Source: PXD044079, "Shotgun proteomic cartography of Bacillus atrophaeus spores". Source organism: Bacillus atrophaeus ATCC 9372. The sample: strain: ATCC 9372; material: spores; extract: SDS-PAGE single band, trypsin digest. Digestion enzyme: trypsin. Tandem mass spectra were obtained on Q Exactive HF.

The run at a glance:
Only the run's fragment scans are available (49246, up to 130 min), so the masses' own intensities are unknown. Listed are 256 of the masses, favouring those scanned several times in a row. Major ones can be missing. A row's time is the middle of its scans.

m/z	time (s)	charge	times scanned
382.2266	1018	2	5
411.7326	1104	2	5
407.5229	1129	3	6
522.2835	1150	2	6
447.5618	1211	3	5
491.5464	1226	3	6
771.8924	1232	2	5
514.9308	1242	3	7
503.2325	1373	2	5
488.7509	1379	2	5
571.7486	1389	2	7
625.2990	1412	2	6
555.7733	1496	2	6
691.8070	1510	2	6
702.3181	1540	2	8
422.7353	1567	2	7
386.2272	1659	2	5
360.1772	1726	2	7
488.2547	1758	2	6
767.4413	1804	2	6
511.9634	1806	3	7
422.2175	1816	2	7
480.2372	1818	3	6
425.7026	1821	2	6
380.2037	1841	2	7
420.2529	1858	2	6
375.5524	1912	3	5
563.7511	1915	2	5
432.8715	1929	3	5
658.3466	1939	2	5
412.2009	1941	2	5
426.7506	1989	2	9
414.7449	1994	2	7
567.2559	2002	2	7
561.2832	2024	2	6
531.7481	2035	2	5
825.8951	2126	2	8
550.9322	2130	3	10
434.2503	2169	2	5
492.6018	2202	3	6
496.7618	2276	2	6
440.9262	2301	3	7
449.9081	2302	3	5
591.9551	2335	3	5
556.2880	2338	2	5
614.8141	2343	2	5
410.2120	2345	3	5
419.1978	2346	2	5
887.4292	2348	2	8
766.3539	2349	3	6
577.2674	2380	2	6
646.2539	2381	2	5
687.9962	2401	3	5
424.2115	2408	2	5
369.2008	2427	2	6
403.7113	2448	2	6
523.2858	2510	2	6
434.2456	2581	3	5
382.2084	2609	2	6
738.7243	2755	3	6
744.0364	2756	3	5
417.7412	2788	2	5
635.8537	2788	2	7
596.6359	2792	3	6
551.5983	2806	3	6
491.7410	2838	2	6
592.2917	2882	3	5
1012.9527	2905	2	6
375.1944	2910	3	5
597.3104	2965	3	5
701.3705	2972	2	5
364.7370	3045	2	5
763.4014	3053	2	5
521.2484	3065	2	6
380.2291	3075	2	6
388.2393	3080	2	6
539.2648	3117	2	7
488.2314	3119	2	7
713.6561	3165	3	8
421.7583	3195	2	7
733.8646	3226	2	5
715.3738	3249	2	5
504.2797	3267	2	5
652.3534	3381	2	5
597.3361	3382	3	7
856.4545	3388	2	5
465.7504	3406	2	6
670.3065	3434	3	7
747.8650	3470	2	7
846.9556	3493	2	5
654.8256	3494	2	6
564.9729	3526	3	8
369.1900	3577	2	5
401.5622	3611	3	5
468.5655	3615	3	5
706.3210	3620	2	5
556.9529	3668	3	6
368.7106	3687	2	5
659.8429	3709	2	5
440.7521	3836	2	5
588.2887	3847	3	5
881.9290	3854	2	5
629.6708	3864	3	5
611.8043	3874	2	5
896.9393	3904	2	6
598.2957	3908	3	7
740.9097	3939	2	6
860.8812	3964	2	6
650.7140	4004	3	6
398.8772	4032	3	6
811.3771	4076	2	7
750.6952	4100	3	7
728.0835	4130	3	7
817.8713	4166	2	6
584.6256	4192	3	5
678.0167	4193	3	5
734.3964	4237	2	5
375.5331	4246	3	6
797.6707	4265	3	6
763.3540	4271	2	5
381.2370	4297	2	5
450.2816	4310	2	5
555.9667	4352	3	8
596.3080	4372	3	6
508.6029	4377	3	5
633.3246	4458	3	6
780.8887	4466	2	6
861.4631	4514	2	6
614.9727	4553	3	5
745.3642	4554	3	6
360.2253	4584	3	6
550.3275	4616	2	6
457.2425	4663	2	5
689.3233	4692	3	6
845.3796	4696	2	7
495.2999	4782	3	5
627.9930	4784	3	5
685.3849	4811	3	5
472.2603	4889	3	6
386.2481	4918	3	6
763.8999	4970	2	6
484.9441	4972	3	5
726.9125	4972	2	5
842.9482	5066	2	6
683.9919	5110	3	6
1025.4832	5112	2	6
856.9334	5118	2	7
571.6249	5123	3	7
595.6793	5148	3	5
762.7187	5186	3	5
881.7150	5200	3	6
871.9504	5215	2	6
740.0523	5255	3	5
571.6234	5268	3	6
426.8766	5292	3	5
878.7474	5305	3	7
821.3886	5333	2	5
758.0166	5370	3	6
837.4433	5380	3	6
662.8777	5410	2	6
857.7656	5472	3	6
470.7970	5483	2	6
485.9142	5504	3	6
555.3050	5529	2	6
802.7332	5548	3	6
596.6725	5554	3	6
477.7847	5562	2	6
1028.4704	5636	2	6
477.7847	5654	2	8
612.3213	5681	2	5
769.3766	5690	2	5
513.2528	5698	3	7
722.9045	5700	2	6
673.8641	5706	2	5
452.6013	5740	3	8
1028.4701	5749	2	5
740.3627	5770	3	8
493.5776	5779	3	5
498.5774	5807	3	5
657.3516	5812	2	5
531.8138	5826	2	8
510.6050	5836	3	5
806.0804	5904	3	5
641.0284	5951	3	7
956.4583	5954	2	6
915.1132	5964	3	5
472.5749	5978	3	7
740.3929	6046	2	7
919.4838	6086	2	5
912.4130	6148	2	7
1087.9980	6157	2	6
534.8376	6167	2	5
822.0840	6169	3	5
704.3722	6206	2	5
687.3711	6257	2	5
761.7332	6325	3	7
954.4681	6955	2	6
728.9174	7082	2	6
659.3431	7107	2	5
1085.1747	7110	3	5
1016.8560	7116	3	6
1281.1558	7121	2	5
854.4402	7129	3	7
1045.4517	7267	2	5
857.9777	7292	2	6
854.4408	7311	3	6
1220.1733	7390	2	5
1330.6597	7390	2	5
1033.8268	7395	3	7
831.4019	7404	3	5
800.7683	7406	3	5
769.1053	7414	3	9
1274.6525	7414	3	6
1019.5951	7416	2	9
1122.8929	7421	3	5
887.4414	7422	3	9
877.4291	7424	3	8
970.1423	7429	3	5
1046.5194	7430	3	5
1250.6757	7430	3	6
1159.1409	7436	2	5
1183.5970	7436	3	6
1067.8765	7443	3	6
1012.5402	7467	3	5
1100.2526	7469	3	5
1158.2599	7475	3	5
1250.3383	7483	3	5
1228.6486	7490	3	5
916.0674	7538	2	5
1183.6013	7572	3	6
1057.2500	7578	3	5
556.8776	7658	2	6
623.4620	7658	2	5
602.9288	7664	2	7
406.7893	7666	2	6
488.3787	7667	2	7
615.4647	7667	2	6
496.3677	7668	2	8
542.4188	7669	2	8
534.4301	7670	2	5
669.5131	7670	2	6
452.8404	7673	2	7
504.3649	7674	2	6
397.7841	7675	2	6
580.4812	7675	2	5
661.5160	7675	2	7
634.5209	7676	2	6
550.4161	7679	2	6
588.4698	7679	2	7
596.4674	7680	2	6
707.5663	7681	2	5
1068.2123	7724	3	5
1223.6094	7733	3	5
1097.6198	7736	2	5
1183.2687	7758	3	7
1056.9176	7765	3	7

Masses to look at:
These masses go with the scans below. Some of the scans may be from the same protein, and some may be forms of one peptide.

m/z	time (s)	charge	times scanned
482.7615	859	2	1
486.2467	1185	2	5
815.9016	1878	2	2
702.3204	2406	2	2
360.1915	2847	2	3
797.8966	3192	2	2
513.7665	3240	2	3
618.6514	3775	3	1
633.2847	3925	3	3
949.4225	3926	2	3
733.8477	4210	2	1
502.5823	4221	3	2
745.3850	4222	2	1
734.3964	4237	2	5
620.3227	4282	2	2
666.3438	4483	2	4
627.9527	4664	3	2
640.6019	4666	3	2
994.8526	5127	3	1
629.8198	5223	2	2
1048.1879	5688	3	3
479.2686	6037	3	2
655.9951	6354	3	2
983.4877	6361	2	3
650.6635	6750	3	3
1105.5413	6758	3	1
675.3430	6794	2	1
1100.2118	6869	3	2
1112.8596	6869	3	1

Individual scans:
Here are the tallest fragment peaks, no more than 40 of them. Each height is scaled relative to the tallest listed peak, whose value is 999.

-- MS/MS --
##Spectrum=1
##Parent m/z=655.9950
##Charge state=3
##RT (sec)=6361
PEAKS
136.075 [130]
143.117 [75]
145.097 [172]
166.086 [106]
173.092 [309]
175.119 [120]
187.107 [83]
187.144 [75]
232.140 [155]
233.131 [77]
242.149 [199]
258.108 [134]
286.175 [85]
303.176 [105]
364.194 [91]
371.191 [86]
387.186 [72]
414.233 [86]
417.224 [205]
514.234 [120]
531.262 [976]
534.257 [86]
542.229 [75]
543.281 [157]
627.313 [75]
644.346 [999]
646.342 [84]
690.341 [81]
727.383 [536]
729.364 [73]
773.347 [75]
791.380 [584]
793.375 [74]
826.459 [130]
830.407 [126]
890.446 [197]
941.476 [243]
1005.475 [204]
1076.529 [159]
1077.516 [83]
Annotated peaks:
a2+	145.097
b2+	173.092
y1+	175.119
y2+	232.140
internal IQ	242.149
internal QE	258.108
b3+	286.175
y3+	303.176
internal IQE	371.191
internal GTLD	387.186
b4+	414.233
y5-NH3+	514.234
y5+	531.262
b5+	543.281
y6-NH3+	627.313
y6+	644.346
b6+	690.341
y7-CH4SO+	727.383
y7+	791.380
b8-H2O+	830.407
y8+	890.446
y9-CH4SO+	941.476
y9+	1005.475
b10+	1076.529
ID: TAIQEFGTLDVM[+15.9949]INNAGR
Conf.: confident, 99%

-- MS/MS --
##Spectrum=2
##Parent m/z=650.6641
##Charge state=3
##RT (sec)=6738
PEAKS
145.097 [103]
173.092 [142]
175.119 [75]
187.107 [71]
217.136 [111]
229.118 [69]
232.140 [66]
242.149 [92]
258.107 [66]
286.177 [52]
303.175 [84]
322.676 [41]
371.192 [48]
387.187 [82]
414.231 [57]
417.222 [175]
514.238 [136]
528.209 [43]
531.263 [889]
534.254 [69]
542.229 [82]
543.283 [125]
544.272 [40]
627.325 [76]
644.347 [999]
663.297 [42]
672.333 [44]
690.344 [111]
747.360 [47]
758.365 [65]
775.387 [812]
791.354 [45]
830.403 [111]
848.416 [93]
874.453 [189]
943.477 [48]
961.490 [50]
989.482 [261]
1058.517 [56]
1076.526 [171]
Against scan 1, this peptide measures about 15.99 Da lighter. Shared peaks include scan 1's b5+, b6+, b10+, y1+, y2+, y3+, y5+ and y6+. Shifted by that mass: scan 1's y7+ to 775.387, y8+ to 874.453, y9+ to 989.482.
Annotated peaks:
a2+	145.097
b2+	173.092
y1+	175.119
internal LD	229.118
y2+	232.140
internal IQ	242.149
internal QE	258.107
b3+	286.177
y3+	303.175
y6++	322.676
internal IQE	371.192
internal GTLD	387.187
b4+	414.231
y4+	417.222
y5-NH3+	514.238
y5+	531.263
b5+	543.283
y6-NH3+	627.325
y6+	644.347
b6-H2O+	672.333
b6+	690.344
b7+	747.360
y7-NH3+	758.365
y7+	775.387
b8-H2O+	830.403
b8+	848.416
y8+	874.453
b9-H2O+	943.477
b9+	961.490
y9+	989.482
b10-H2O+	1058.517
b10+	1076.526
ID: TAIQEFGTLDVMINNAGR
Conf.: confident, 99%

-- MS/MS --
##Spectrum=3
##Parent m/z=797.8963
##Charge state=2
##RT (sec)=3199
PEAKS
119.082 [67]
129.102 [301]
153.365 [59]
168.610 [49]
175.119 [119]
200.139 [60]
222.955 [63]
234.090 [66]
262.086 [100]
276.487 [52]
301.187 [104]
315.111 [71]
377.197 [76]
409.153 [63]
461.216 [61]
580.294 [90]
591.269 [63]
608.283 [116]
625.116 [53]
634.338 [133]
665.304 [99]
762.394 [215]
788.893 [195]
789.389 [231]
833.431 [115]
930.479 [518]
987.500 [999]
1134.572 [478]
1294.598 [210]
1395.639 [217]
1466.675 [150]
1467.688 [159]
Annotated peaks:
y1+	175.119
b2+	200.139
internal TC[+57.0215]-CO	234.090
internal TC[+57.0215]	262.086
b3+	301.187
y3+	377.197
internal TC[+57.0215]F	409.153
b4+	461.216
b5-NH3+	591.269
b5+	608.283
y6+	634.338
b6+	665.304
y8+	762.394
parent-H2O++	788.893
parent-NH3++	789.389
y9+	833.431
y10+	930.479
y11+	987.500
y12+	1134.572
y13+	1294.598
y14+	1395.639
y15+	1466.675
y15+ isotope	1467.688
ID: KATC[+57.0215]FGPAGATGVMAR
Conf.: confident, 99%

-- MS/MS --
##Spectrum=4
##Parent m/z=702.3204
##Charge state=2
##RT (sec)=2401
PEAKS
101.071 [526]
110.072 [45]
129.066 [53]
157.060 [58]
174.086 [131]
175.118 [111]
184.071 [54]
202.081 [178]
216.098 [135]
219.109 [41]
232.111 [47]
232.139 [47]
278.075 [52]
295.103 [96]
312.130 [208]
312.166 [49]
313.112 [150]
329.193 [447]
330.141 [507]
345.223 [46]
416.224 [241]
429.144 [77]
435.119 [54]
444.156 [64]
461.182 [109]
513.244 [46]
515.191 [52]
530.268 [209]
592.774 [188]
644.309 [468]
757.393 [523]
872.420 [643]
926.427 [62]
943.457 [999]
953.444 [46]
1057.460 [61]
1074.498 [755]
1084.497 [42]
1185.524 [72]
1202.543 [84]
Annotated peaks:
immonium Q	101.071
a2+	174.086
y1+	175.118
b2-H2O+	184.071
b2+	202.081
internal SQ	216.098
y2+	232.139
b3-H2O+	312.130
y3-NH3+	312.166
b3-NH3+	313.112
y3+	329.193
b3+	330.141
y4+	416.224
b4-NH3+	444.156
b4+	461.182
y5-NH3+	513.244
b5-NH3+	515.191
y5+	530.268
y11-H2O++	592.774
y6+	644.309
y7+	757.393
y8+	872.420
y9-NH3+	926.427
y9+	943.457
y10+	1074.498
y11-NH3+	1185.524
ID: NSQMADLNNSPGR
Conf.: confident, 99%

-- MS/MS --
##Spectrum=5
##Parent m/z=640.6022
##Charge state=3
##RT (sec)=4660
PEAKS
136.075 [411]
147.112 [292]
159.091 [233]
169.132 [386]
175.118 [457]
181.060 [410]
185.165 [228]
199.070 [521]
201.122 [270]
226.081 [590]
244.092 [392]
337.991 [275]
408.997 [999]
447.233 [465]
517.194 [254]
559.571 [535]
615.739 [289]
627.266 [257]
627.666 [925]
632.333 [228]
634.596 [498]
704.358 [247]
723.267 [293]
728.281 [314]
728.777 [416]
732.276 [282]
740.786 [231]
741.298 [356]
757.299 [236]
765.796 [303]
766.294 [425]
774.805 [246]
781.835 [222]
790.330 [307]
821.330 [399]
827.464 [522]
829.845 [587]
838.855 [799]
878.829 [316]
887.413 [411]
Annotated peaks:
y1+	147.112
immonium W	159.091
b2-H2O+	226.081
b2+	244.092
y3+	447.233
b9++	517.194
y14+++	559.571
parent-H2O+++	634.596
b13-H2O++	728.281
b13-NH3++	728.777
y12-NH3++	732.276
y12++	740.786
y13++	790.330
b14-H2O++	821.330
y14-H2O++	829.845
y14++	838.855
b15-NH3++	878.829
y7+	887.413
ID: ENPVASHEMPLDDWNK with a calcium ion in place of two protons (+37.947 Da) (unlocalised)
Conf.: tentative, 40%

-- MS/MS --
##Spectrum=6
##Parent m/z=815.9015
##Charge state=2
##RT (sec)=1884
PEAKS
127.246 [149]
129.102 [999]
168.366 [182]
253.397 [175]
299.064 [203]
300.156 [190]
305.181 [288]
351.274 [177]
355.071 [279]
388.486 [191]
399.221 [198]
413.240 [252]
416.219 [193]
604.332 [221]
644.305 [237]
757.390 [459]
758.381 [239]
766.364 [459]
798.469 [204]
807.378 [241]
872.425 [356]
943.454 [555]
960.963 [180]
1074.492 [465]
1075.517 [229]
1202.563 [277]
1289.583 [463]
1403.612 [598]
Compared with scan 4, the neutral mass is about 227.16 Da heavier. Recurring here: scan 4's y4+, y6+, y7+, y8+, y9+ and y10+.
Annotated peaks:
internal ADL	300.156
y4+	416.219
y6+	644.305
y7+	757.390
y14++	766.364
parent-NH3++	807.378
y8+	872.425
y9+	943.454
y10+	1074.492
y11+	1202.563
y12+	1289.583
y13+	1403.612
ID: VKNSQMADLNNSPGR
Conf.: confident, 99%

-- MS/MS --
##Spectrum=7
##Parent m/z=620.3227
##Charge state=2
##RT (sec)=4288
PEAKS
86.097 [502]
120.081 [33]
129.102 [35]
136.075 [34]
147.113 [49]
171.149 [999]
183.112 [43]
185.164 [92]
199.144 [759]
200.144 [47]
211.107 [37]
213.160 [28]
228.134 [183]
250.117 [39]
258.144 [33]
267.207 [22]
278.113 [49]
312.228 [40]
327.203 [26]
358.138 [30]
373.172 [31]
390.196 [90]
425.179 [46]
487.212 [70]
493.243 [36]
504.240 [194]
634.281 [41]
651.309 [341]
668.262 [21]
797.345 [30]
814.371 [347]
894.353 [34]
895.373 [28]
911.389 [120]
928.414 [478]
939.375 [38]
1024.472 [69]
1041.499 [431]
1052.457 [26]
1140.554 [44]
Annotated peaks:
immonium L/I	86.097
immonium F	120.081
y1-H2O+	129.102
immonium Y	136.075
y1+	147.113
a2+	171.149
internal VI-CO	185.164
b2+	199.144
internal VI	213.160
internal IN	228.134
internal NY-CO	250.117
y2-H2O+	258.144
internal NY	278.113
b3+	312.228
internal VIN	327.203
internal NNE	358.138
y3-NH3+	373.172
y3+	390.196
internal NYF	425.179
y4-NH3+	487.212
y4+	504.240
y5-NH3+	634.281
y5+	651.309
y6-NH3+	797.345
y6+	814.371
y7-NH3+	911.389
y7+	928.414
y8-NH3+	1024.472
y8+	1041.499
ID: VVINYFNNEK
Conf.: confident, 99%

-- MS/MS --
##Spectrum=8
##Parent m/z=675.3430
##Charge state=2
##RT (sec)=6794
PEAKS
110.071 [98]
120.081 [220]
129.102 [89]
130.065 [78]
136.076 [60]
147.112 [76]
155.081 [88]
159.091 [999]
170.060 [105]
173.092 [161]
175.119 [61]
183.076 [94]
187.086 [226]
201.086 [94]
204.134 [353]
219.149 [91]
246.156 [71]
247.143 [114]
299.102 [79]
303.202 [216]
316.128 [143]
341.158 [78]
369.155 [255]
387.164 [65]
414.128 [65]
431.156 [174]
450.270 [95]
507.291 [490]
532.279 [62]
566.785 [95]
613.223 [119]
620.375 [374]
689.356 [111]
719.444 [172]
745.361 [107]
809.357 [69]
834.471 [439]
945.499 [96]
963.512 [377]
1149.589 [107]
Annotated peaks:
immonium F	120.081
y1-H2O+	129.102
y1+	147.112
immonium W	159.091
a2+	173.092
b2-H2O+	183.076
b2+	201.086
y2+	204.134
internal FV-CO	219.149
internal FV	247.143
y3+	303.202
internal WE	316.128
b3-H2O+	369.155
b3+	387.164
internal WED	431.156
y4+	450.270
y5+	507.291
y10-NH3++	566.785
b5-H2O+	613.223
y6+	620.375
y7+	719.444
y8+	834.471
y9-H2O+	945.499
y9+	963.512
y10+	1149.589
ID: EAWEDVIGFVGK
Conf.: confident, 99%

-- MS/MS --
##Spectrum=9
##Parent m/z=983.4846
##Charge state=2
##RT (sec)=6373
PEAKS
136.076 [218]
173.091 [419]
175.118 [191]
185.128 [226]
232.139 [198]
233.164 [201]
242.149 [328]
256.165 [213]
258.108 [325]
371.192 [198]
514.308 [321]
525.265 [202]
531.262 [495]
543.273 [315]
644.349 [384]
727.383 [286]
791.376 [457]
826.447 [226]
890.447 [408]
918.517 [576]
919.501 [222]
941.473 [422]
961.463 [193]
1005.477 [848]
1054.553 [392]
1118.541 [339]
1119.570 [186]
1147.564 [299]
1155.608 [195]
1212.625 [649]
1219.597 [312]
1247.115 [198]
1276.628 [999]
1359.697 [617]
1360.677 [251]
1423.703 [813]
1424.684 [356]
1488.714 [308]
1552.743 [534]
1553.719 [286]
The same neutral mass as scan 1, in a different charge state and at about the same time. The peaks in common include scan 1's b5+, y1+, y2+, y5+, y6+, y7+, y8+ and y9+.
Annotated peaks:
b2+	173.091
y1+	175.118
internal AI	185.128
y2+	232.139
internal IQ	242.149
internal QE	258.108
internal IQE	371.192
b5-H2O+	525.265
y5+	531.262
b5+	543.273
y6+	644.349
y7-CH4SO+	727.383
y7+	791.376
y8-CH4SO+	826.447
y8+	890.447
y9-CH4SO+	941.473
y9+	1005.477
y10-CH4SO+	1054.553
y10+	1118.541
y11-CH4SO+	1155.608
y12-CH4SO+	1212.625
y11+	1219.597
y12+	1276.628
y13-CH4SO+	1359.697
y13+	1423.703
y14+	1552.743
ID: TAIQEFGTLDVM[+15.9949]INNAGR
Conf.: confident, 99%

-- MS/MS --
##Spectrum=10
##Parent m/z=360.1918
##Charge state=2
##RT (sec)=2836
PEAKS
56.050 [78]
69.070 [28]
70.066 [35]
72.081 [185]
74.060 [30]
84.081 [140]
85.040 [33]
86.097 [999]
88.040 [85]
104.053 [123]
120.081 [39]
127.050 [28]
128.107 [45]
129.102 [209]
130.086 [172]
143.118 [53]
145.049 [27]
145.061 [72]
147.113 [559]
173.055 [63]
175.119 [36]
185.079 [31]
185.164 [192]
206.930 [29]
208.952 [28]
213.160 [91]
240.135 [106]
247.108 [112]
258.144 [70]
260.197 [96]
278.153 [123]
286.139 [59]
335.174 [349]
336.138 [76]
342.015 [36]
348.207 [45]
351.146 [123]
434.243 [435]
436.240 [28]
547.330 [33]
Annotated peaks:
immonium V	72.081
immonium K-NH3	84.081
immonium L/I	86.097
a1+	88.040
immonium M	104.053
y1-H2O+	129.102
y1-NH3+	130.086
a2+	145.061
y1+	147.113
b2+	173.055
internal IV-CO	185.164
internal IV	213.160
a3+	258.144
y2+	278.153
b3+	286.139
y3+	335.174
y4+	434.243
y5+	547.330
ID: DGIVGMK
Conf.: confident, 99%

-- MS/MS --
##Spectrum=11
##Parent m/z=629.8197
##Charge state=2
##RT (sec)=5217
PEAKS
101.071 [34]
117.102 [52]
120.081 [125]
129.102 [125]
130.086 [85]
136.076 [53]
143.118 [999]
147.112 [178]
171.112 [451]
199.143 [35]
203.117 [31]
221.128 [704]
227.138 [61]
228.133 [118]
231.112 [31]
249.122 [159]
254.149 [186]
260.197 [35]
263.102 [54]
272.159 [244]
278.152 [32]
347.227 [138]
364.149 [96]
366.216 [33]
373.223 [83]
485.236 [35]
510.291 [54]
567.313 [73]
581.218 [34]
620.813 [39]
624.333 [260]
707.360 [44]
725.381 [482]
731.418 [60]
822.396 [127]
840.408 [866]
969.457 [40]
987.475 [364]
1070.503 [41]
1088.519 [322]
Annotated peaks:
immonium F	120.081
y1-H2O+	129.102
y1-NH3+	130.086
immonium Y	136.076
a2+	143.118
y1+	147.112
b2+	171.112
internal TF-CO	221.128
internal TF-H2O	231.112
internal TF	249.122
b3-H2O+	254.149
y2+	260.197
internal FD	263.102
b3+	272.159
y3+	347.227
internal TFD	364.149
y9-H2O++	485.236
y4+	510.291
y5+	567.313
parent-H2O++	620.813
y6+	624.333
y7+	725.381
y8-H2O+	822.396
y8+	840.408
y9-H2O+	969.457
y9+	987.475
y10-H2O+	1070.503
y10+	1088.519
ID: GITFDTGGYSIK
Conf.: confident, 99%

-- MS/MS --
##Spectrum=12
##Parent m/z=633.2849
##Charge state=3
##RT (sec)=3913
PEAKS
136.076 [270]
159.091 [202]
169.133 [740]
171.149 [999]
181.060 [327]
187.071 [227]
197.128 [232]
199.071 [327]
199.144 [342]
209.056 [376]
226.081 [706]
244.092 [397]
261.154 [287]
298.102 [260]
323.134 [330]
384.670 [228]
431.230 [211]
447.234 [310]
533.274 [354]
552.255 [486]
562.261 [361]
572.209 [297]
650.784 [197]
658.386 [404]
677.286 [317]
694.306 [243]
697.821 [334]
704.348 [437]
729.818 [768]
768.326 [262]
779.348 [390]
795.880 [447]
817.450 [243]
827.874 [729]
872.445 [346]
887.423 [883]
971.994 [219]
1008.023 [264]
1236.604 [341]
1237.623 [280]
Annotated peaks:
immonium W	159.091
b2-H2O+	226.081
b2+	244.092
y2+	261.154
b3-H2O+	323.134
y3+	447.234
y14+++	552.255
y4+	562.261
y10++	650.784
y5+	677.286
y11++	694.306
y12-CH4SO++	697.821
y12++	729.818
y13++	779.348
y14-CH4SO++	795.880
y14++	827.874
y7+	887.423
ID: ENPVASHEM[+15.9949]PLDDWNK
Conf.: confident, 99%

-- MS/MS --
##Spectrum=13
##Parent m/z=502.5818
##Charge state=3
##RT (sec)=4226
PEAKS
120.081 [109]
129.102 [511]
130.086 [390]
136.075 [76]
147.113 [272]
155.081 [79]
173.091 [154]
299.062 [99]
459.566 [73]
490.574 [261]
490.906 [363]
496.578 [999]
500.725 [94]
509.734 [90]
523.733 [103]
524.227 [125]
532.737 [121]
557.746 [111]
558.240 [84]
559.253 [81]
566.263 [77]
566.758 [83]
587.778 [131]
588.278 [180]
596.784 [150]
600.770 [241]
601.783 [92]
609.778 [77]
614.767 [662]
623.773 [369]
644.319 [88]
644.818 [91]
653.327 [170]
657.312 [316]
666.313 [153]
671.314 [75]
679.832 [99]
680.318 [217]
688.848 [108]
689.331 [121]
Annotated peaks:
immonium F	120.081
y1-H2O+	129.102
y1-NH3+	130.086
immonium Y	136.075
y1+	147.113
a2+	173.091
y11+++	459.566
parent-H2O+++	496.578
b8-H2O++	500.725
b8++	509.734
y8-H2O++	523.733
y8-NH3++	524.227
y8++	532.737
b9-H2O++	557.746
b9-NH3++	558.240
b9++	566.758
y9-H2O++	587.778
y9-NH3++	588.278
y9++	596.784
b10-H2O++	614.767
b10++	623.773
y10-H2O++	644.319
y10-NH3++	644.818
y10++	653.327
b11-H2O++	671.314
y11-H2O++	679.832
b11++	680.318
y11++	688.848
ID: EAIKYFVENNIK with a calcium ion in place of two protons (+37.947 Da); the site is not settled
Conf.: fairly confident, 90%

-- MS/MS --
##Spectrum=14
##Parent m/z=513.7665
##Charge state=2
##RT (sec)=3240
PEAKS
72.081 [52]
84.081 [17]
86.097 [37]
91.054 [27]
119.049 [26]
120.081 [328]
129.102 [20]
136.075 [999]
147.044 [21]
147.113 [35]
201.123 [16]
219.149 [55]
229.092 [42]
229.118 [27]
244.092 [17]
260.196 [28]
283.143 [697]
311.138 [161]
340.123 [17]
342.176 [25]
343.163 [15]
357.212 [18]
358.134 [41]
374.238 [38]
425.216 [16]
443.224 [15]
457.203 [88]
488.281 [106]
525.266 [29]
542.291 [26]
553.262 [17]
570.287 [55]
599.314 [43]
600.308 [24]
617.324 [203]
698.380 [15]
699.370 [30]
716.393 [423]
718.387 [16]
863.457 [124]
Annotated peaks:
immonium V	72.081
immonium K-NH3	84.081
immonium L/I	86.097
immonium F	120.081
y1-H2O+	129.102
immonium Y	136.075
y1+	147.113
internal VE-CO	201.123
internal NN	229.092
internal VE	229.118
internal EN	244.092
y2+	260.196
a2+	283.143
b2+	311.138
internal ENN-H2O	340.123
internal NNI	342.176
internal VEN	343.163
y3-NH3+	357.212
internal ENN	358.134
y3+	374.238
internal VENN	457.203
y4+	488.281
y5-H2O+	599.314
y5+	617.324
y6-H2O+	698.380
y6-NH3+	699.370
y6+	716.393
y7+	863.457
ID: YFVENNIK
Conf.: confident, 99%

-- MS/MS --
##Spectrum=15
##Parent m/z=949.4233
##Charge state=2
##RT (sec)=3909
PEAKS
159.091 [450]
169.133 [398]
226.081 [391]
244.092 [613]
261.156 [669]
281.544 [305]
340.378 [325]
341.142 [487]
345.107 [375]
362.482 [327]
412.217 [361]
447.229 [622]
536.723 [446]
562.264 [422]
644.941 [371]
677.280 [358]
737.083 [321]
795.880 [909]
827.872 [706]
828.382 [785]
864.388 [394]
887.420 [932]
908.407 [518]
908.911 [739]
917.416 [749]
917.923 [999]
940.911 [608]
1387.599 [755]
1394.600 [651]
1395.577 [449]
Same neutral mass as scan 12, in a different charge state and at about the same time. Recurring here: that scan's b2+, y2+, y3+, y4+, y5+, y7+ and y14++.
Annotated peaks:
immonium W	159.091
b2-H2O+	226.081
b2+	244.092
y2+	261.156
b3+	341.142
y3+	447.229
y4+	562.264
y5+	677.280
y14-CH4SO++	795.880
y14++	827.872
b8+	864.388
y7+	887.420
parent-CH4SO++	917.416
parent-CH4SO++ isotope	917.923
parent-NH3++	940.911
y11+	1387.599
ID: ENPVASHEM[+15.9949]PLDDWNK
Conf.: confident, 99%

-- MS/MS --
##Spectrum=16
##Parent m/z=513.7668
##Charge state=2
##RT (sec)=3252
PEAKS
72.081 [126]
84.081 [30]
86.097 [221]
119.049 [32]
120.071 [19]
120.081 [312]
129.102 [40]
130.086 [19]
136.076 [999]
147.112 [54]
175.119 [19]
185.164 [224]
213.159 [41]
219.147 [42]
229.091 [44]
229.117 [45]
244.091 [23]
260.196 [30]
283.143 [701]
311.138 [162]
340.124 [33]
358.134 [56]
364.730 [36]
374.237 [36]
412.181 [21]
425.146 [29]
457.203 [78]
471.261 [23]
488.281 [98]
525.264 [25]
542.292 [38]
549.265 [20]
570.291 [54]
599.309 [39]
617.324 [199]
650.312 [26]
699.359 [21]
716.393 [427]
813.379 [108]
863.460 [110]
The same precursor as scan 14 and at about the same time. The peaks in common include that scan's b2+, y1+, y2+, y3+, y4+, y5+, y6+ and y7+.
Annotated peaks:
immonium V	72.081
immonium K-NH3	84.081
immonium L/I	86.097
immonium F	120.081
y1-H2O+	129.102
y1-NH3+	130.086
immonium Y	136.076
y1+	147.112
internal NN	229.091
internal VE	229.117
internal EN	244.091
y2+	260.196
a2+	283.143
b2+	311.138
internal ENN-H2O	340.124
internal ENN	358.134
y3+	374.237
internal VENN	457.203
y4+	488.281
y5-H2O+	599.309
y5+	617.324
y6-NH3+	699.359
y6+	716.393
y7+	863.460
ID: YFVENNIK
Conf.: confident, 99%

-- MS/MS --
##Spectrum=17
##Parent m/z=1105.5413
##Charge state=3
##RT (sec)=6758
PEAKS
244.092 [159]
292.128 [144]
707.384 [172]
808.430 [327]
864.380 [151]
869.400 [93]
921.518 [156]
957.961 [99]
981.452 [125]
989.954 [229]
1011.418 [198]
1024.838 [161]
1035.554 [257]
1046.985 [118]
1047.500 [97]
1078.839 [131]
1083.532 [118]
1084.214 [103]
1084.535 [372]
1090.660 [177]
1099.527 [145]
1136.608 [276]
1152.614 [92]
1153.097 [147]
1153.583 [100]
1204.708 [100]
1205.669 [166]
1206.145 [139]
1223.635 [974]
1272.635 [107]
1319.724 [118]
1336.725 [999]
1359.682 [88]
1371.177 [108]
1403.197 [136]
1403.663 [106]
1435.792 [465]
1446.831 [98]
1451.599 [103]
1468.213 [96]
Annotated peaks:
b2+	244.092
y7+	707.384
y8+	808.430
b8+	864.380
y9+	921.518
b17-NH3++	981.452
b17++	989.954
b9+	1011.418
y10+	1035.554
parent-CH4SO+++	1084.214
parent-H2O+++	1099.527
y11+	1136.608
y21++	1152.614
y12+	1223.635
y13+	1336.725
y14+	1435.792
b13+	1451.599
ID: ENPVASHEM[+15.9949]PLDDWNKVISTNLTGAFLGSR
Conf.: fairly confident, 90%

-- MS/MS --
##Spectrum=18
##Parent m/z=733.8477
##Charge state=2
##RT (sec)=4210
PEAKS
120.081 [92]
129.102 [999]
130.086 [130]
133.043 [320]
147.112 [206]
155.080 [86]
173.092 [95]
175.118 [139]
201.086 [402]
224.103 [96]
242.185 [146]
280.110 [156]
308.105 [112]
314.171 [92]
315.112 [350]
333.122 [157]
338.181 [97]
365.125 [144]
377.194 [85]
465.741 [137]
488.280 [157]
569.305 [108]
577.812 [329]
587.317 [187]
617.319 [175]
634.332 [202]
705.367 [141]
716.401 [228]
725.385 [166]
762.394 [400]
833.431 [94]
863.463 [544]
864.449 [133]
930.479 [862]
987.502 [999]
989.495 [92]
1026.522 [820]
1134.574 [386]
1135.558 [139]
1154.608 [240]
Compared with scan 3, this peptide measures about 128.10 Da lighter. The peaks in common include that scan's y1+, y3+, y6+, y8+, y9+, y10+, y11+ and y12+. Shifted by that mass: scan 3's b3+ to 173.092 (b2+ here), b4+ to 333.122 (b3+ here).
Annotated peaks:
immonium F	120.081
immonium C(cam)	133.043
b2-H2O+	155.080
b2+	173.092
y1+	175.118
internal C[+57.0215]F-CO	280.110
internal C[+57.0215]F	308.105
b3-H2O+	315.112
b3+	333.122
internal C[+57.0215]FG	365.125
y3+	377.194
y10++	465.741
y6+	634.332
y7+	705.367
y8+	762.394
y9+	833.431
y10+	930.479
y11+	987.502
y12+	1134.574
ID: ATC[+57.0215]FGPAGATGVMAR
Conf.: confident, 99%
Likely also present: EAIKYFVENNIK, 2+, precursor 734.40. Ions: y1+ 147.112, b2+ 201.086, b3+ 314.171, y4+ 488.280, y5+ 617.319, y7+ 863.463, y8+ 1026.522

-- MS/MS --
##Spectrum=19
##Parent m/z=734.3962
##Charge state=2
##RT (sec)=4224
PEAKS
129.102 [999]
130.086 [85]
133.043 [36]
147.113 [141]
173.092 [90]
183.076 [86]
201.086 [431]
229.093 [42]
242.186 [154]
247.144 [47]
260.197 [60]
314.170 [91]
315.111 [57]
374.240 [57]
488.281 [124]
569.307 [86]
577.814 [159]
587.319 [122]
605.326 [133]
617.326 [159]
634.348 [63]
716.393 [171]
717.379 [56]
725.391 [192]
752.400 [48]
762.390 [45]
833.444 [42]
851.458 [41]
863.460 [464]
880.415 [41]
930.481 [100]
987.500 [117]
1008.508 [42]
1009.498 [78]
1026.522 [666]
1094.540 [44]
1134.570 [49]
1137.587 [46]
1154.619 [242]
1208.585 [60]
Relative to scan 13, this peptide measures about 37.95 Da lighter. Shared peaks include that scan's y1+. Moved by the same mass, divided by the ion's charge: scan 13's y9++ to 577.814, y10++ to 634.348.
Annotated peaks:
y1-H2O+	129.102
y1-NH3+	130.086
y1+	147.113
a2+	173.092
b2-H2O+	183.076
b2+	201.086
internal NN	229.093
y2-H2O+	242.186
internal FV	247.144
y2+	260.197
b3+	314.170
y3+	374.240
y4+	488.281
y9-NH3++	569.307
y9++	577.814
b5-H2O+	587.319
b5+	605.326
y5+	617.326
y10++	634.348
y6+	716.393
parent-H2O++	725.391
b6+	752.400
b7-H2O+	833.444
b7+	851.458
y7+	863.460
y8-H2O+	1008.508
y8-NH3+	1009.498
y8+	1026.522
b9+	1094.540
y9-NH3+	1137.587
y9+	1154.619
b10+	1208.585
ID: EAIKYFVENNIK
Conf.: confident, 99%
Likely also present: ATC[+57.0215]FGPAGATGVMAR, 2+, precursor 733.85. Ions: y8+ 762.390, y10+ 930.481, y11+ 987.500, y12+ 1134.570

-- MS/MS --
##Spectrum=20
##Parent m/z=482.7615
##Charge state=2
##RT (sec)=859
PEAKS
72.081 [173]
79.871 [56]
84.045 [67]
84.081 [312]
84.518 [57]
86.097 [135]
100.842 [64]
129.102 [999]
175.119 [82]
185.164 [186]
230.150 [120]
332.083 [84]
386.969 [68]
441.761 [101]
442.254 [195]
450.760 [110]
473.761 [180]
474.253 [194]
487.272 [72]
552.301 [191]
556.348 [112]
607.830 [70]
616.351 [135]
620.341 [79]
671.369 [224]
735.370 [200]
Annotated peaks:
immonium V	72.081
immonium K-NH3	84.081
immonium L/I	86.097
y1-H2O+	129.102
b2+	230.150
parent-CH4SO++	450.760
parent-H2O++	473.761
parent-NH3++	474.253
y6-CH4SO+	556.348
y6+	620.341
b7+	671.369
y7+	735.370
ID: TKDGIVGM[+15.9949]K
Conf.: fairly confident, 90%

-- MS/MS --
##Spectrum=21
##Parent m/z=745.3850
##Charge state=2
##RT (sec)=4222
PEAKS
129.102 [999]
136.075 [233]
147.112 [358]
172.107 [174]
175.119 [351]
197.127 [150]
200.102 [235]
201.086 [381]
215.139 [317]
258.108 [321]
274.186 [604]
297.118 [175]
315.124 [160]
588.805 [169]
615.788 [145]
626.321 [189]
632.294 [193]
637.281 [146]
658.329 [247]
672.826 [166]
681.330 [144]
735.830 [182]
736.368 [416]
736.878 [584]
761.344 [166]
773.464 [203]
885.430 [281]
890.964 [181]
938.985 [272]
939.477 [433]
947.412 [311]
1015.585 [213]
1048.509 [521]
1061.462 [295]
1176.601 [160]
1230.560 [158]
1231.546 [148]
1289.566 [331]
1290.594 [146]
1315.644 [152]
Compared with scan 19, the neutral mass is about 21.98 Da heavier. Recurring here: scan 19's b2+ and y1+. Moved by the same mass, divided by the ion's charge: scan 19's b10+ to 1230.560, y7+ to 885.430, y8+ to 1048.509, y9+ to 1176.601, y9++ to 588.805.
Annotated peaks:
y1-H2O+	129.102
immonium Y	136.075
y1+	147.112
b2+	201.086
y9++	588.805
b10++	615.788
parent-H2O++	736.368
parent-NH3++	736.878
y7+	885.430
y8+	1048.509
y9+	1176.601
b10+	1230.560
ID: EAIKYFVENNIK with a sodium ion in place of a proton (+21.982 Da) (unlocalised)
Conf.: fairly confident, 90%

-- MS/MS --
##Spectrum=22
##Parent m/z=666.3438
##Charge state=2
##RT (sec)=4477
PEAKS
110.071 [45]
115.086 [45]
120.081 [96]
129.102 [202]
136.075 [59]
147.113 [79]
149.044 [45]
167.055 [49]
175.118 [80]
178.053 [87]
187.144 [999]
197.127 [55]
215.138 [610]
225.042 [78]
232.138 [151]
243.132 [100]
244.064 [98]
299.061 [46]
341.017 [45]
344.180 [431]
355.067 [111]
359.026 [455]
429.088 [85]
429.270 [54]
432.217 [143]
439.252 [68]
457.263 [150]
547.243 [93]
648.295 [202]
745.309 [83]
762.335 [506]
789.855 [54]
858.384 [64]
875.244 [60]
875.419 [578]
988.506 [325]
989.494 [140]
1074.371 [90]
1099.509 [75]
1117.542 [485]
Annotated peaks:
y1+	175.118
a2+	187.144
b2-H2O+	197.127
b2+	215.138
y2+	232.138
internal IE	243.132
b3+	344.180
a4+	429.270
y4+	432.217
b4-H2O+	439.252
b4+	457.263
y5+	547.243
y6+	648.295
y7-NH3+	745.309
y7+	762.335
y8-NH3+	858.384
y8+	875.419
y9+	988.506
y10+	1117.542
ID: TIEILNTDAEGR
Conf.: confident, 99%

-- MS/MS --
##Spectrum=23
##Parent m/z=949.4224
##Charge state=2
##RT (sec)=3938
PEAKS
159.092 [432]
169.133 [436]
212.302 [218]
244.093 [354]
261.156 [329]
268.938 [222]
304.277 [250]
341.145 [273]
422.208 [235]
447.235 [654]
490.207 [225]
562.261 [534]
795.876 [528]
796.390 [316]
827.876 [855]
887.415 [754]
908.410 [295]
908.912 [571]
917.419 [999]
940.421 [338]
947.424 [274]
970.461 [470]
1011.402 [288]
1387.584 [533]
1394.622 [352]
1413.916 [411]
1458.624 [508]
Same precursor as scan 15 and at about the same time. Shared peaks include that scan's b2+, b3+, y2+, y3+, y4+, y7+, y11+ and y14++.
Annotated peaks:
immonium W	159.092
b2+	244.093
y2+	261.156
b3+	341.145
b4-H2O+	422.208
y3+	447.235
y4+	562.261
y14-CH4SO++	795.876
y14++	827.876
y7+	887.415
parent-CH4SO++	917.419
parent-H2O++	940.421
b9-CH4SO+	947.424
y8-CH4SO+	970.461
b9+	1011.402
y11+	1387.584
y12-CH4SO+	1394.622
y12+	1458.624
ID: ENPVASHEM[+15.9949]PLDDWNK
Conf.: confident, 99%

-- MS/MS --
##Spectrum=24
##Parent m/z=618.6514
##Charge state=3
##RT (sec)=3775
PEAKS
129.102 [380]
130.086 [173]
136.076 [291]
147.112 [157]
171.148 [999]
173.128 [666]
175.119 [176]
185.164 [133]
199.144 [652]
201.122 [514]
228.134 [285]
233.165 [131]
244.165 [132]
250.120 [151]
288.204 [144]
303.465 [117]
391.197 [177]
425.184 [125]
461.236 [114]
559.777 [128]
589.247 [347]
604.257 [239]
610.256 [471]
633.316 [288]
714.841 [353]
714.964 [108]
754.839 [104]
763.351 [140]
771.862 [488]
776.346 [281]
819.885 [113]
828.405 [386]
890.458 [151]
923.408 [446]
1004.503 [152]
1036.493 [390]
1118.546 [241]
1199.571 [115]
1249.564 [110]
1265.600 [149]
Against scan 7, this peptide measures about 614.30 Da heavier. Shared peaks include scan 7's b2+ and y1+. Moved by the same mass: scan 7's y3+ to 1004.503 (y9+ here), y4+ to 1118.546 (y10+ here), y5+ to 1265.600 (y11+ here).
Annotated peaks:
y1-H2O+	129.102
y1-NH3+	130.086
immonium Y	136.076
y1+	147.112
a2+	171.148
b2+	199.144
internal IN	228.134
internal INY	391.197
internal NYF	425.184
y10++	559.777
y6+	633.316
y12++	714.841
y13-NH3++	763.351
y13++	771.862
y14-NH3++	819.885
y14++	828.405
y8+	890.458
y9+	1004.503
y10+	1118.546
y11+	1265.600
ID: VVINYFNNEKDANSVK
Conf.: confident, 99%
Likely also present: TVIFDEAANEK, 2+, precursor 618.81. Ions: b2+ 201.122, y4+ 461.236, y7+ 776.346, y8+ 923.408, y9+ 1036.493

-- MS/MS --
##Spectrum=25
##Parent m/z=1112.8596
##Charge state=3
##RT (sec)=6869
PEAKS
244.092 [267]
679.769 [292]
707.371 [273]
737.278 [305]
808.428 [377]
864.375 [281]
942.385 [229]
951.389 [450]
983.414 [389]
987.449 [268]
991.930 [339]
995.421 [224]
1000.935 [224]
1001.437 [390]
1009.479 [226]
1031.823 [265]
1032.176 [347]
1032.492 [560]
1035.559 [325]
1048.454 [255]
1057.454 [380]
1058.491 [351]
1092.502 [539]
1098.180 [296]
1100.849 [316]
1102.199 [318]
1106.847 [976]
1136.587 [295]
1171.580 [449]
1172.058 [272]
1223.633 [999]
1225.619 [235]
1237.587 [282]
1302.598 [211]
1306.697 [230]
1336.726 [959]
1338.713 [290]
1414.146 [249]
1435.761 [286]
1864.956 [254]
Annotated peaks:
b2+	244.092
y7+	707.371
b13++	737.278
y8+	808.428
b8+	864.375
b16-H2O++	942.385
b16++	951.389
b17-H2O++	991.930
b9+	995.421
b17++	1000.935
b17++ isotope	1001.437
y28+++	1031.823
y10+	1035.559
b18-H2O++	1048.454
b18++	1057.454
parent-H2O+++	1106.847
y11+	1136.587
y21++	1171.580
y12+	1223.633
b12-H2O+	1302.598
y13+	1336.726
ID: ENPVASHEMPLDDWNKVISTNLTGAFLGSR + a calcium ion in place of two protons (+37.947 Da) (site open)
Conf.: tentative, 40%

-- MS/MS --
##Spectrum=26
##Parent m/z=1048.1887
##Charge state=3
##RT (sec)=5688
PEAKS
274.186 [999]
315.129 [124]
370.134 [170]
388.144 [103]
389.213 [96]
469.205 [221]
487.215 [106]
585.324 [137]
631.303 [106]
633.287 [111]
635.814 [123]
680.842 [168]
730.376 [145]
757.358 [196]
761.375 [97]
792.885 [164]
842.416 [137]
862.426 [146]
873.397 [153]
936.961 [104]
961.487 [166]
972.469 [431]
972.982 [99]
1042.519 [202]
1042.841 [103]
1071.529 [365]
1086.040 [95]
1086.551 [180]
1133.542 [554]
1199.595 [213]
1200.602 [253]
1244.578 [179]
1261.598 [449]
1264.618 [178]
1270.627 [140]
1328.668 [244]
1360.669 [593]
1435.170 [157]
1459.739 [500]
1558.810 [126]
Annotated peaks:
y2+	274.186
internal AGGE	315.129
b4-H2O+	370.134
b4+	388.144
y3+	389.213
b5-H2O+	469.205
b5+	487.215
y11++	631.303
y5+	633.287
b12++	635.814
y12++	680.842
y13++	730.376
b15++	757.358
y6+	761.375
b16++	792.885
b17++	842.416
y7+	862.426
b8+	873.397
y18++	936.961
y8+	961.487
b9+	972.469
parent-NH3+++	1042.519
b10+	1071.529
y21++	1086.040
y21++ isotope	1086.551
y10+	1133.542
b11+	1199.595
b11+ isotope	1200.602
y11-NH3+	1244.578
y11+	1261.598
y24++	1264.618
b12+	1270.627
y25++	1328.668
y12+	1360.669
b28++	1435.170
y13+	1459.739
y14+	1558.810
ID: DANSVKEEVVQAGGEAVVVQGDVTKEDDVR
Conf.: confident, 99%

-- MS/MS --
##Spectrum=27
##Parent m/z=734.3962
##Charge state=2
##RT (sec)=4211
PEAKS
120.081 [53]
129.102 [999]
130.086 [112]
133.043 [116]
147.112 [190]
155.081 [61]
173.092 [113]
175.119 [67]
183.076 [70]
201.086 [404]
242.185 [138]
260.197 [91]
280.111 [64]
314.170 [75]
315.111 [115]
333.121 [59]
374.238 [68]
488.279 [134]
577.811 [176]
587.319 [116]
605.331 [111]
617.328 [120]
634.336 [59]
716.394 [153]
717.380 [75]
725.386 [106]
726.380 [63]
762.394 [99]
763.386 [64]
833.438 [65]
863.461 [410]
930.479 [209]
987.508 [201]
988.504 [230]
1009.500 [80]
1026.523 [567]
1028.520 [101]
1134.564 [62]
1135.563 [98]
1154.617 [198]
The same precursor as scan 19 and at about the same time. Shared peaks include scan 19's y3+, y4+, y5+, y6+, y7+, y8+, y9+ and y9++.
Annotated peaks:
immonium F	120.081
y1-H2O+	129.102
y1-NH3+	130.086
y1+	147.112
a2+	173.092
b2-H2O+	183.076
b2+	201.086
y2-H2O+	242.185
y2+	260.197
b3+	314.170
y3+	374.238
y4+	488.279
y9++	577.811
b5-H2O+	587.319
b5+	605.331
y5+	617.328
y6+	716.394
parent-H2O++	725.386
y7+	863.461
y8-NH3+	1009.500
y8+	1026.523
y9+	1154.617
ID: EAIKYFVENNIK
Conf.: confident, 99%
Likely also present: ATC[+57.0215]FGPAGATGVMAR, 2+, precursor 733.85. Ions: y1+ 175.119, b3+ 333.121, y6+ 634.336, y8+ 762.394, y10+ 930.479, y11+ 987.508, y12+ 1134.564

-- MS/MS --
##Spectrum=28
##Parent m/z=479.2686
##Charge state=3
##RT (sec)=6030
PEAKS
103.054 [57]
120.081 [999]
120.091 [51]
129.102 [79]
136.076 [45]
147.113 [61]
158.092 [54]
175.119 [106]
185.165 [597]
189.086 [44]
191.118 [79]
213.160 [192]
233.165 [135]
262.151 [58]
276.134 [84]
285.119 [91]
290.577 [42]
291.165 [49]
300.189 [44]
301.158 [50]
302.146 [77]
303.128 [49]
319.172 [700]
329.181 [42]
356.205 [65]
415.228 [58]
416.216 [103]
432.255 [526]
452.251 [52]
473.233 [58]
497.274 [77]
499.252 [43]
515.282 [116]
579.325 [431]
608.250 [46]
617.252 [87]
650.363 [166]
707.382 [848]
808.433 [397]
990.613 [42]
Annotated peaks:
immonium F	120.081
y1-NH3+	158.092
y1+	175.119
a2+	185.165
internal ST	189.086
b2+	213.160
y2+	262.151
internal GAF	276.134
internal STN-H2O	285.119
b3+	300.189
y3-H2O+	301.158
y3-NH3+	302.146
internal STN	303.128
y3+	319.172
internal TNL	329.181
y4-NH3+	415.228
internal ISTN	416.216
y4+	432.255
y9-H2O++	452.251
b5-H2O+	497.274
b5+	515.282
y5+	579.325
y6+	650.363
y7+	707.382
y8+	808.433
ID: VISTNLTGAFLGSR
Conf.: confident, 99%

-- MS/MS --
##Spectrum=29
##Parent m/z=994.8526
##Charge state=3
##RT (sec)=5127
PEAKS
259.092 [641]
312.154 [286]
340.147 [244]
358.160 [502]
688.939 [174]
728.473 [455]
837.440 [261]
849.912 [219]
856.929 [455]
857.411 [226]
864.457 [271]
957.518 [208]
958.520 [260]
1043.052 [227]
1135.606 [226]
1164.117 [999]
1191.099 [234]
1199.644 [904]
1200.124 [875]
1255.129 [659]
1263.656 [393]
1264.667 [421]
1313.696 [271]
Annotated peaks:
b2+	259.092
b3-H2O+	340.147
b3+	358.160
y6+	728.473
y17++	957.518
y8+	958.520
y21++	1135.606
y22++	1164.117
y23-NH3++	1191.099
y23++	1199.644
y24-NH3++	1255.129
y24++	1263.656
ID: EEVVQAGGEAVVVQGDVTKEDDVRNIVK
Conf.: fairly confident, 90%

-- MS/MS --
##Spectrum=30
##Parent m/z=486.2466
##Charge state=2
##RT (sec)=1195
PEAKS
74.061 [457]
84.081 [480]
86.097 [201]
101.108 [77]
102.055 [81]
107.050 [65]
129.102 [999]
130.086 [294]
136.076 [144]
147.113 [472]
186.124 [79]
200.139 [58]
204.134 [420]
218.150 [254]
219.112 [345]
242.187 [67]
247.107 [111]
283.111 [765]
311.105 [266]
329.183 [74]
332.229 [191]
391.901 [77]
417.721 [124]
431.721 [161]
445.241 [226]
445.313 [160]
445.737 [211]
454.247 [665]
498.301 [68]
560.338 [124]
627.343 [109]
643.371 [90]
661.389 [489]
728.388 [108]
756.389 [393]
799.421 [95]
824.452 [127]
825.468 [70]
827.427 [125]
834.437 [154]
Annotated peaks:
immonium T	74.061
immonium K-NH3	84.081
immonium L/I	86.097
immonium K	101.108
y1-H2O+	129.102
y1-NH3+	130.086
immonium Y	136.076
y1+	147.113
y2-H2O+	186.124
y2+	204.134
b2-CH4SO+	247.107
a2+	283.111
b2+	311.105
y3+	332.229
y4+	445.313
parent-CH4SO++	454.247
y5+	560.338
y6-H2O+	643.371
y6+	661.389
y7+	824.452
ID: M[+15.9949]YTDLKGK
Conf.: confident, 99%

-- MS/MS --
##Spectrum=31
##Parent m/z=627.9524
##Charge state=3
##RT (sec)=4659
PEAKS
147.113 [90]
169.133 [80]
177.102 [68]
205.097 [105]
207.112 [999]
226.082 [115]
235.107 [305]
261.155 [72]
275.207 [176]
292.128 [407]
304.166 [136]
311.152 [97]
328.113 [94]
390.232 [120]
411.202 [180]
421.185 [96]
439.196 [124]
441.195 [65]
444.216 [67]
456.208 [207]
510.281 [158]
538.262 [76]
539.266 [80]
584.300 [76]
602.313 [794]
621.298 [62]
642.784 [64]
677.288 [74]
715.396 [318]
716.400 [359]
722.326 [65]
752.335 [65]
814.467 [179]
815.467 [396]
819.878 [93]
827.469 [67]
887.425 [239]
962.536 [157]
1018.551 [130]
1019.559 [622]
Against scan 23, this peptide measures about 15.99 Da lighter. Shared peaks include that scan's y2+ and y7+. Moved by the same mass, divided by the ion's charge: that scan's y14++ to 819.878.
Annotated peaks:
y1+	147.113
b2-H2O+	226.082
y2+	261.155
y7++	444.216
y10++	642.784
y5+	677.288
y14++	819.878
y7+	887.425
ID: ENPVASHEMPLDDWNK
Conf.: fairly confident, 90%

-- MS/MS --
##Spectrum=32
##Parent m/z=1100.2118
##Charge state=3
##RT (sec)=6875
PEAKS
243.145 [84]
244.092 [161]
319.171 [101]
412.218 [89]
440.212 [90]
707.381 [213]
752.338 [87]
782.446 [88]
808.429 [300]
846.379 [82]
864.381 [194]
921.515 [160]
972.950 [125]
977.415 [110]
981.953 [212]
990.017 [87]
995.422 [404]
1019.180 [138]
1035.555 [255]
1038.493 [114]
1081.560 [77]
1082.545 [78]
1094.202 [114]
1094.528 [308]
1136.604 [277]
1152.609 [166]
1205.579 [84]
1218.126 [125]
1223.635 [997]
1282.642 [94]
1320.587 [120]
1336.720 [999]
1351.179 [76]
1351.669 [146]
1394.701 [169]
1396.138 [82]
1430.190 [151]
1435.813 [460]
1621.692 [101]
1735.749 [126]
Relative to scan 17, this peptide measures about 15.99 Da lighter. Recurring here: scan 17's y7+, y8+, y9+, y10+, y11+, y12+, y13+ and y21++. Moved by the same mass, divided by the ion's charge: that scan's b9+ to 995.422, b17++ to 981.953.
Annotated peaks:
internal NK	243.145
b2+	244.092
y3+	319.171
a4+	412.218
b4+	440.212
y7+	707.381
y15++	782.446
y8+	808.429
b8-H2O+	846.379
b8+	864.381
y9+	921.515
b17-H2O++	972.950
b9-H2O+	977.415
b17++	981.953
y18++	990.017
b9+	995.422
y28+++	1019.180
y10+	1035.555
b18++	1038.493
parent-H2O+++	1094.202
parent-NH3+++	1094.528
y11+	1136.604
y21++	1152.609
y22++	1218.126
y12+	1223.635
y23++	1282.642
b12+	1320.587
y13+	1336.720
y24++	1351.179
y24++ isotope	1351.669
y25++	1394.701
y26++	1430.190
b14+	1621.692
b15+	1735.749
ID: ENPVASHEMPLDDWNKVISTNLTGAFLGSR
Conf.: confident, 99%

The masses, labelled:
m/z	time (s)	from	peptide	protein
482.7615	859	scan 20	TKDGIVGM[+15.9949]K	pepA
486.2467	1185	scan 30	M[+15.9949]YTDLKGK	Glucose-1-dehydrogenase (A0ABM5M4J9)
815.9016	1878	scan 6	VKNSQMADLNNSPGR	pepA
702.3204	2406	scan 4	NSQMADLNNSPGR	pepA
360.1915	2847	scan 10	DGIVGMK	pepA
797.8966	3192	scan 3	KATC[+57.0215]FGPAGATGVMAR	pepA
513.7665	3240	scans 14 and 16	YFVENNIK	Glucose-1-dehydrogenase (A0ABM5M4J9)
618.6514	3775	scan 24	VVINYFNNEKDANSVK	Glucose-1-dehydrogenase (A0ABM5M4J9)
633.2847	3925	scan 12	ENPVASHEM[+15.9949]PLDDWNK	Glucose-1-dehydrogenase (A0ABM5M4J9)
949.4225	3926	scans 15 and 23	ENPVASHEM[+15.9949]PLDDWNK	Glucose-1-dehydrogenase (A0ABM5M4J9)
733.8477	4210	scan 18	ATC[+57.0215]FGPAGATGVMAR	pepA
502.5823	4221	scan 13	EAIKYFVENNIK + a calcium ion in place of two protons (+37.947 Da) (site open)	Glucose-1-dehydrogenase (A0ABM5M4J9)
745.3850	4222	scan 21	EAIKYFVENNIK with a sodium ion in place of a proton (+21.982 Da) (unlocalised)	Glucose-1-dehydrogenase (A0ABM5M4J9)
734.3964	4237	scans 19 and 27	EAIKYFVENNIK	Glucose-1-dehydrogenase (A0ABM5M4J9)
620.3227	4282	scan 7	VVINYFNNEK	Glucose-1-dehydrogenase (A0ABM5M4J9)
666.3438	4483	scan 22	TIEILNTDAEGR	pepA
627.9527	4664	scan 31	ENPVASHEMPLDDWNK	Glucose-1-dehydrogenase (A0ABM5M4J9)
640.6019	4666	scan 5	ENPVASHEMPLDDWNK + a calcium ion in place of two protons (+37.947 Da) (site open) (only a guess)	Glucose-1-dehydrogenase (A0ABM5M4J9), if the peptide is right
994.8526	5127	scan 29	EEVVQAGGEAVVVQGDVTKEDDVRNIVK	Glucose-1-dehydrogenase (A0ABM5M4J9)
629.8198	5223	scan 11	GITFDTGGYSIK	pepA
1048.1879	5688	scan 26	DANSVKEEVVQAGGEAVVVQGDVTKEDDVR	Glucose-1-dehydrogenase (A0ABM5M4J9)
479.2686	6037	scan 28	VISTNLTGAFLGSR	Glucose-1-dehydrogenase (A0ABM5M4J9)
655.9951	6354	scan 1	TAIQEFGTLDVM[+15.9949]INNAGR	Glucose-1-dehydrogenase (A0ABM5M4J9)
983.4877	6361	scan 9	TAIQEFGTLDVM[+15.9949]INNAGR	Glucose-1-dehydrogenase (A0ABM5M4J9)
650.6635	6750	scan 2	TAIQEFGTLDVMINNAGR	Glucose-1-dehydrogenase (A0ABM5M4J9)
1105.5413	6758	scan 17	ENPVASHEM[+15.9949]PLDDWNKVISTNLTGAFLGSR	Glucose-1-dehydrogenase (A0ABM5M4J9)
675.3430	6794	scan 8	EAWEDVIGFVGK	pepA
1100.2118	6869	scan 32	ENPVASHEMPLDDWNKVISTNLTGAFLGSR	Glucose-1-dehydrogenase (A0ABM5M4J9)
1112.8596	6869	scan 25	ENPVASHEMPLDDWNKVISTNLTGAFLGSR, carrying a calcium ion in place of two protons (+37.947 Da) at an undetermined site (only a guess)	Glucose-1-dehydrogenase (A0ABM5M4J9), if the peptide is right

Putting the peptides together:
- Scans 1, 2, 7, 9, 12, 13, 14, 15, 16, 17, 19, 21, 23, 24, 26, 27, 28, 29, 30, 31 and 32: 11 peptides of Glucose-1-dehydrogenase (BATR1942_20675, A0ABM5M4J9). These scans cover residues 1-8 and 34-137 of its 261 residues. Scans 5 and 25 may belong here too.
- Scans 3, 4, 6, 8, 10, 11, 18, 20 and 22: 9 peptides of Probable cytosol aminopeptidase (pepA, A0ABN3ZFQ5). These scans cover residues 250-282, 336-347, 421-435 and 468-483 of its 499 residues.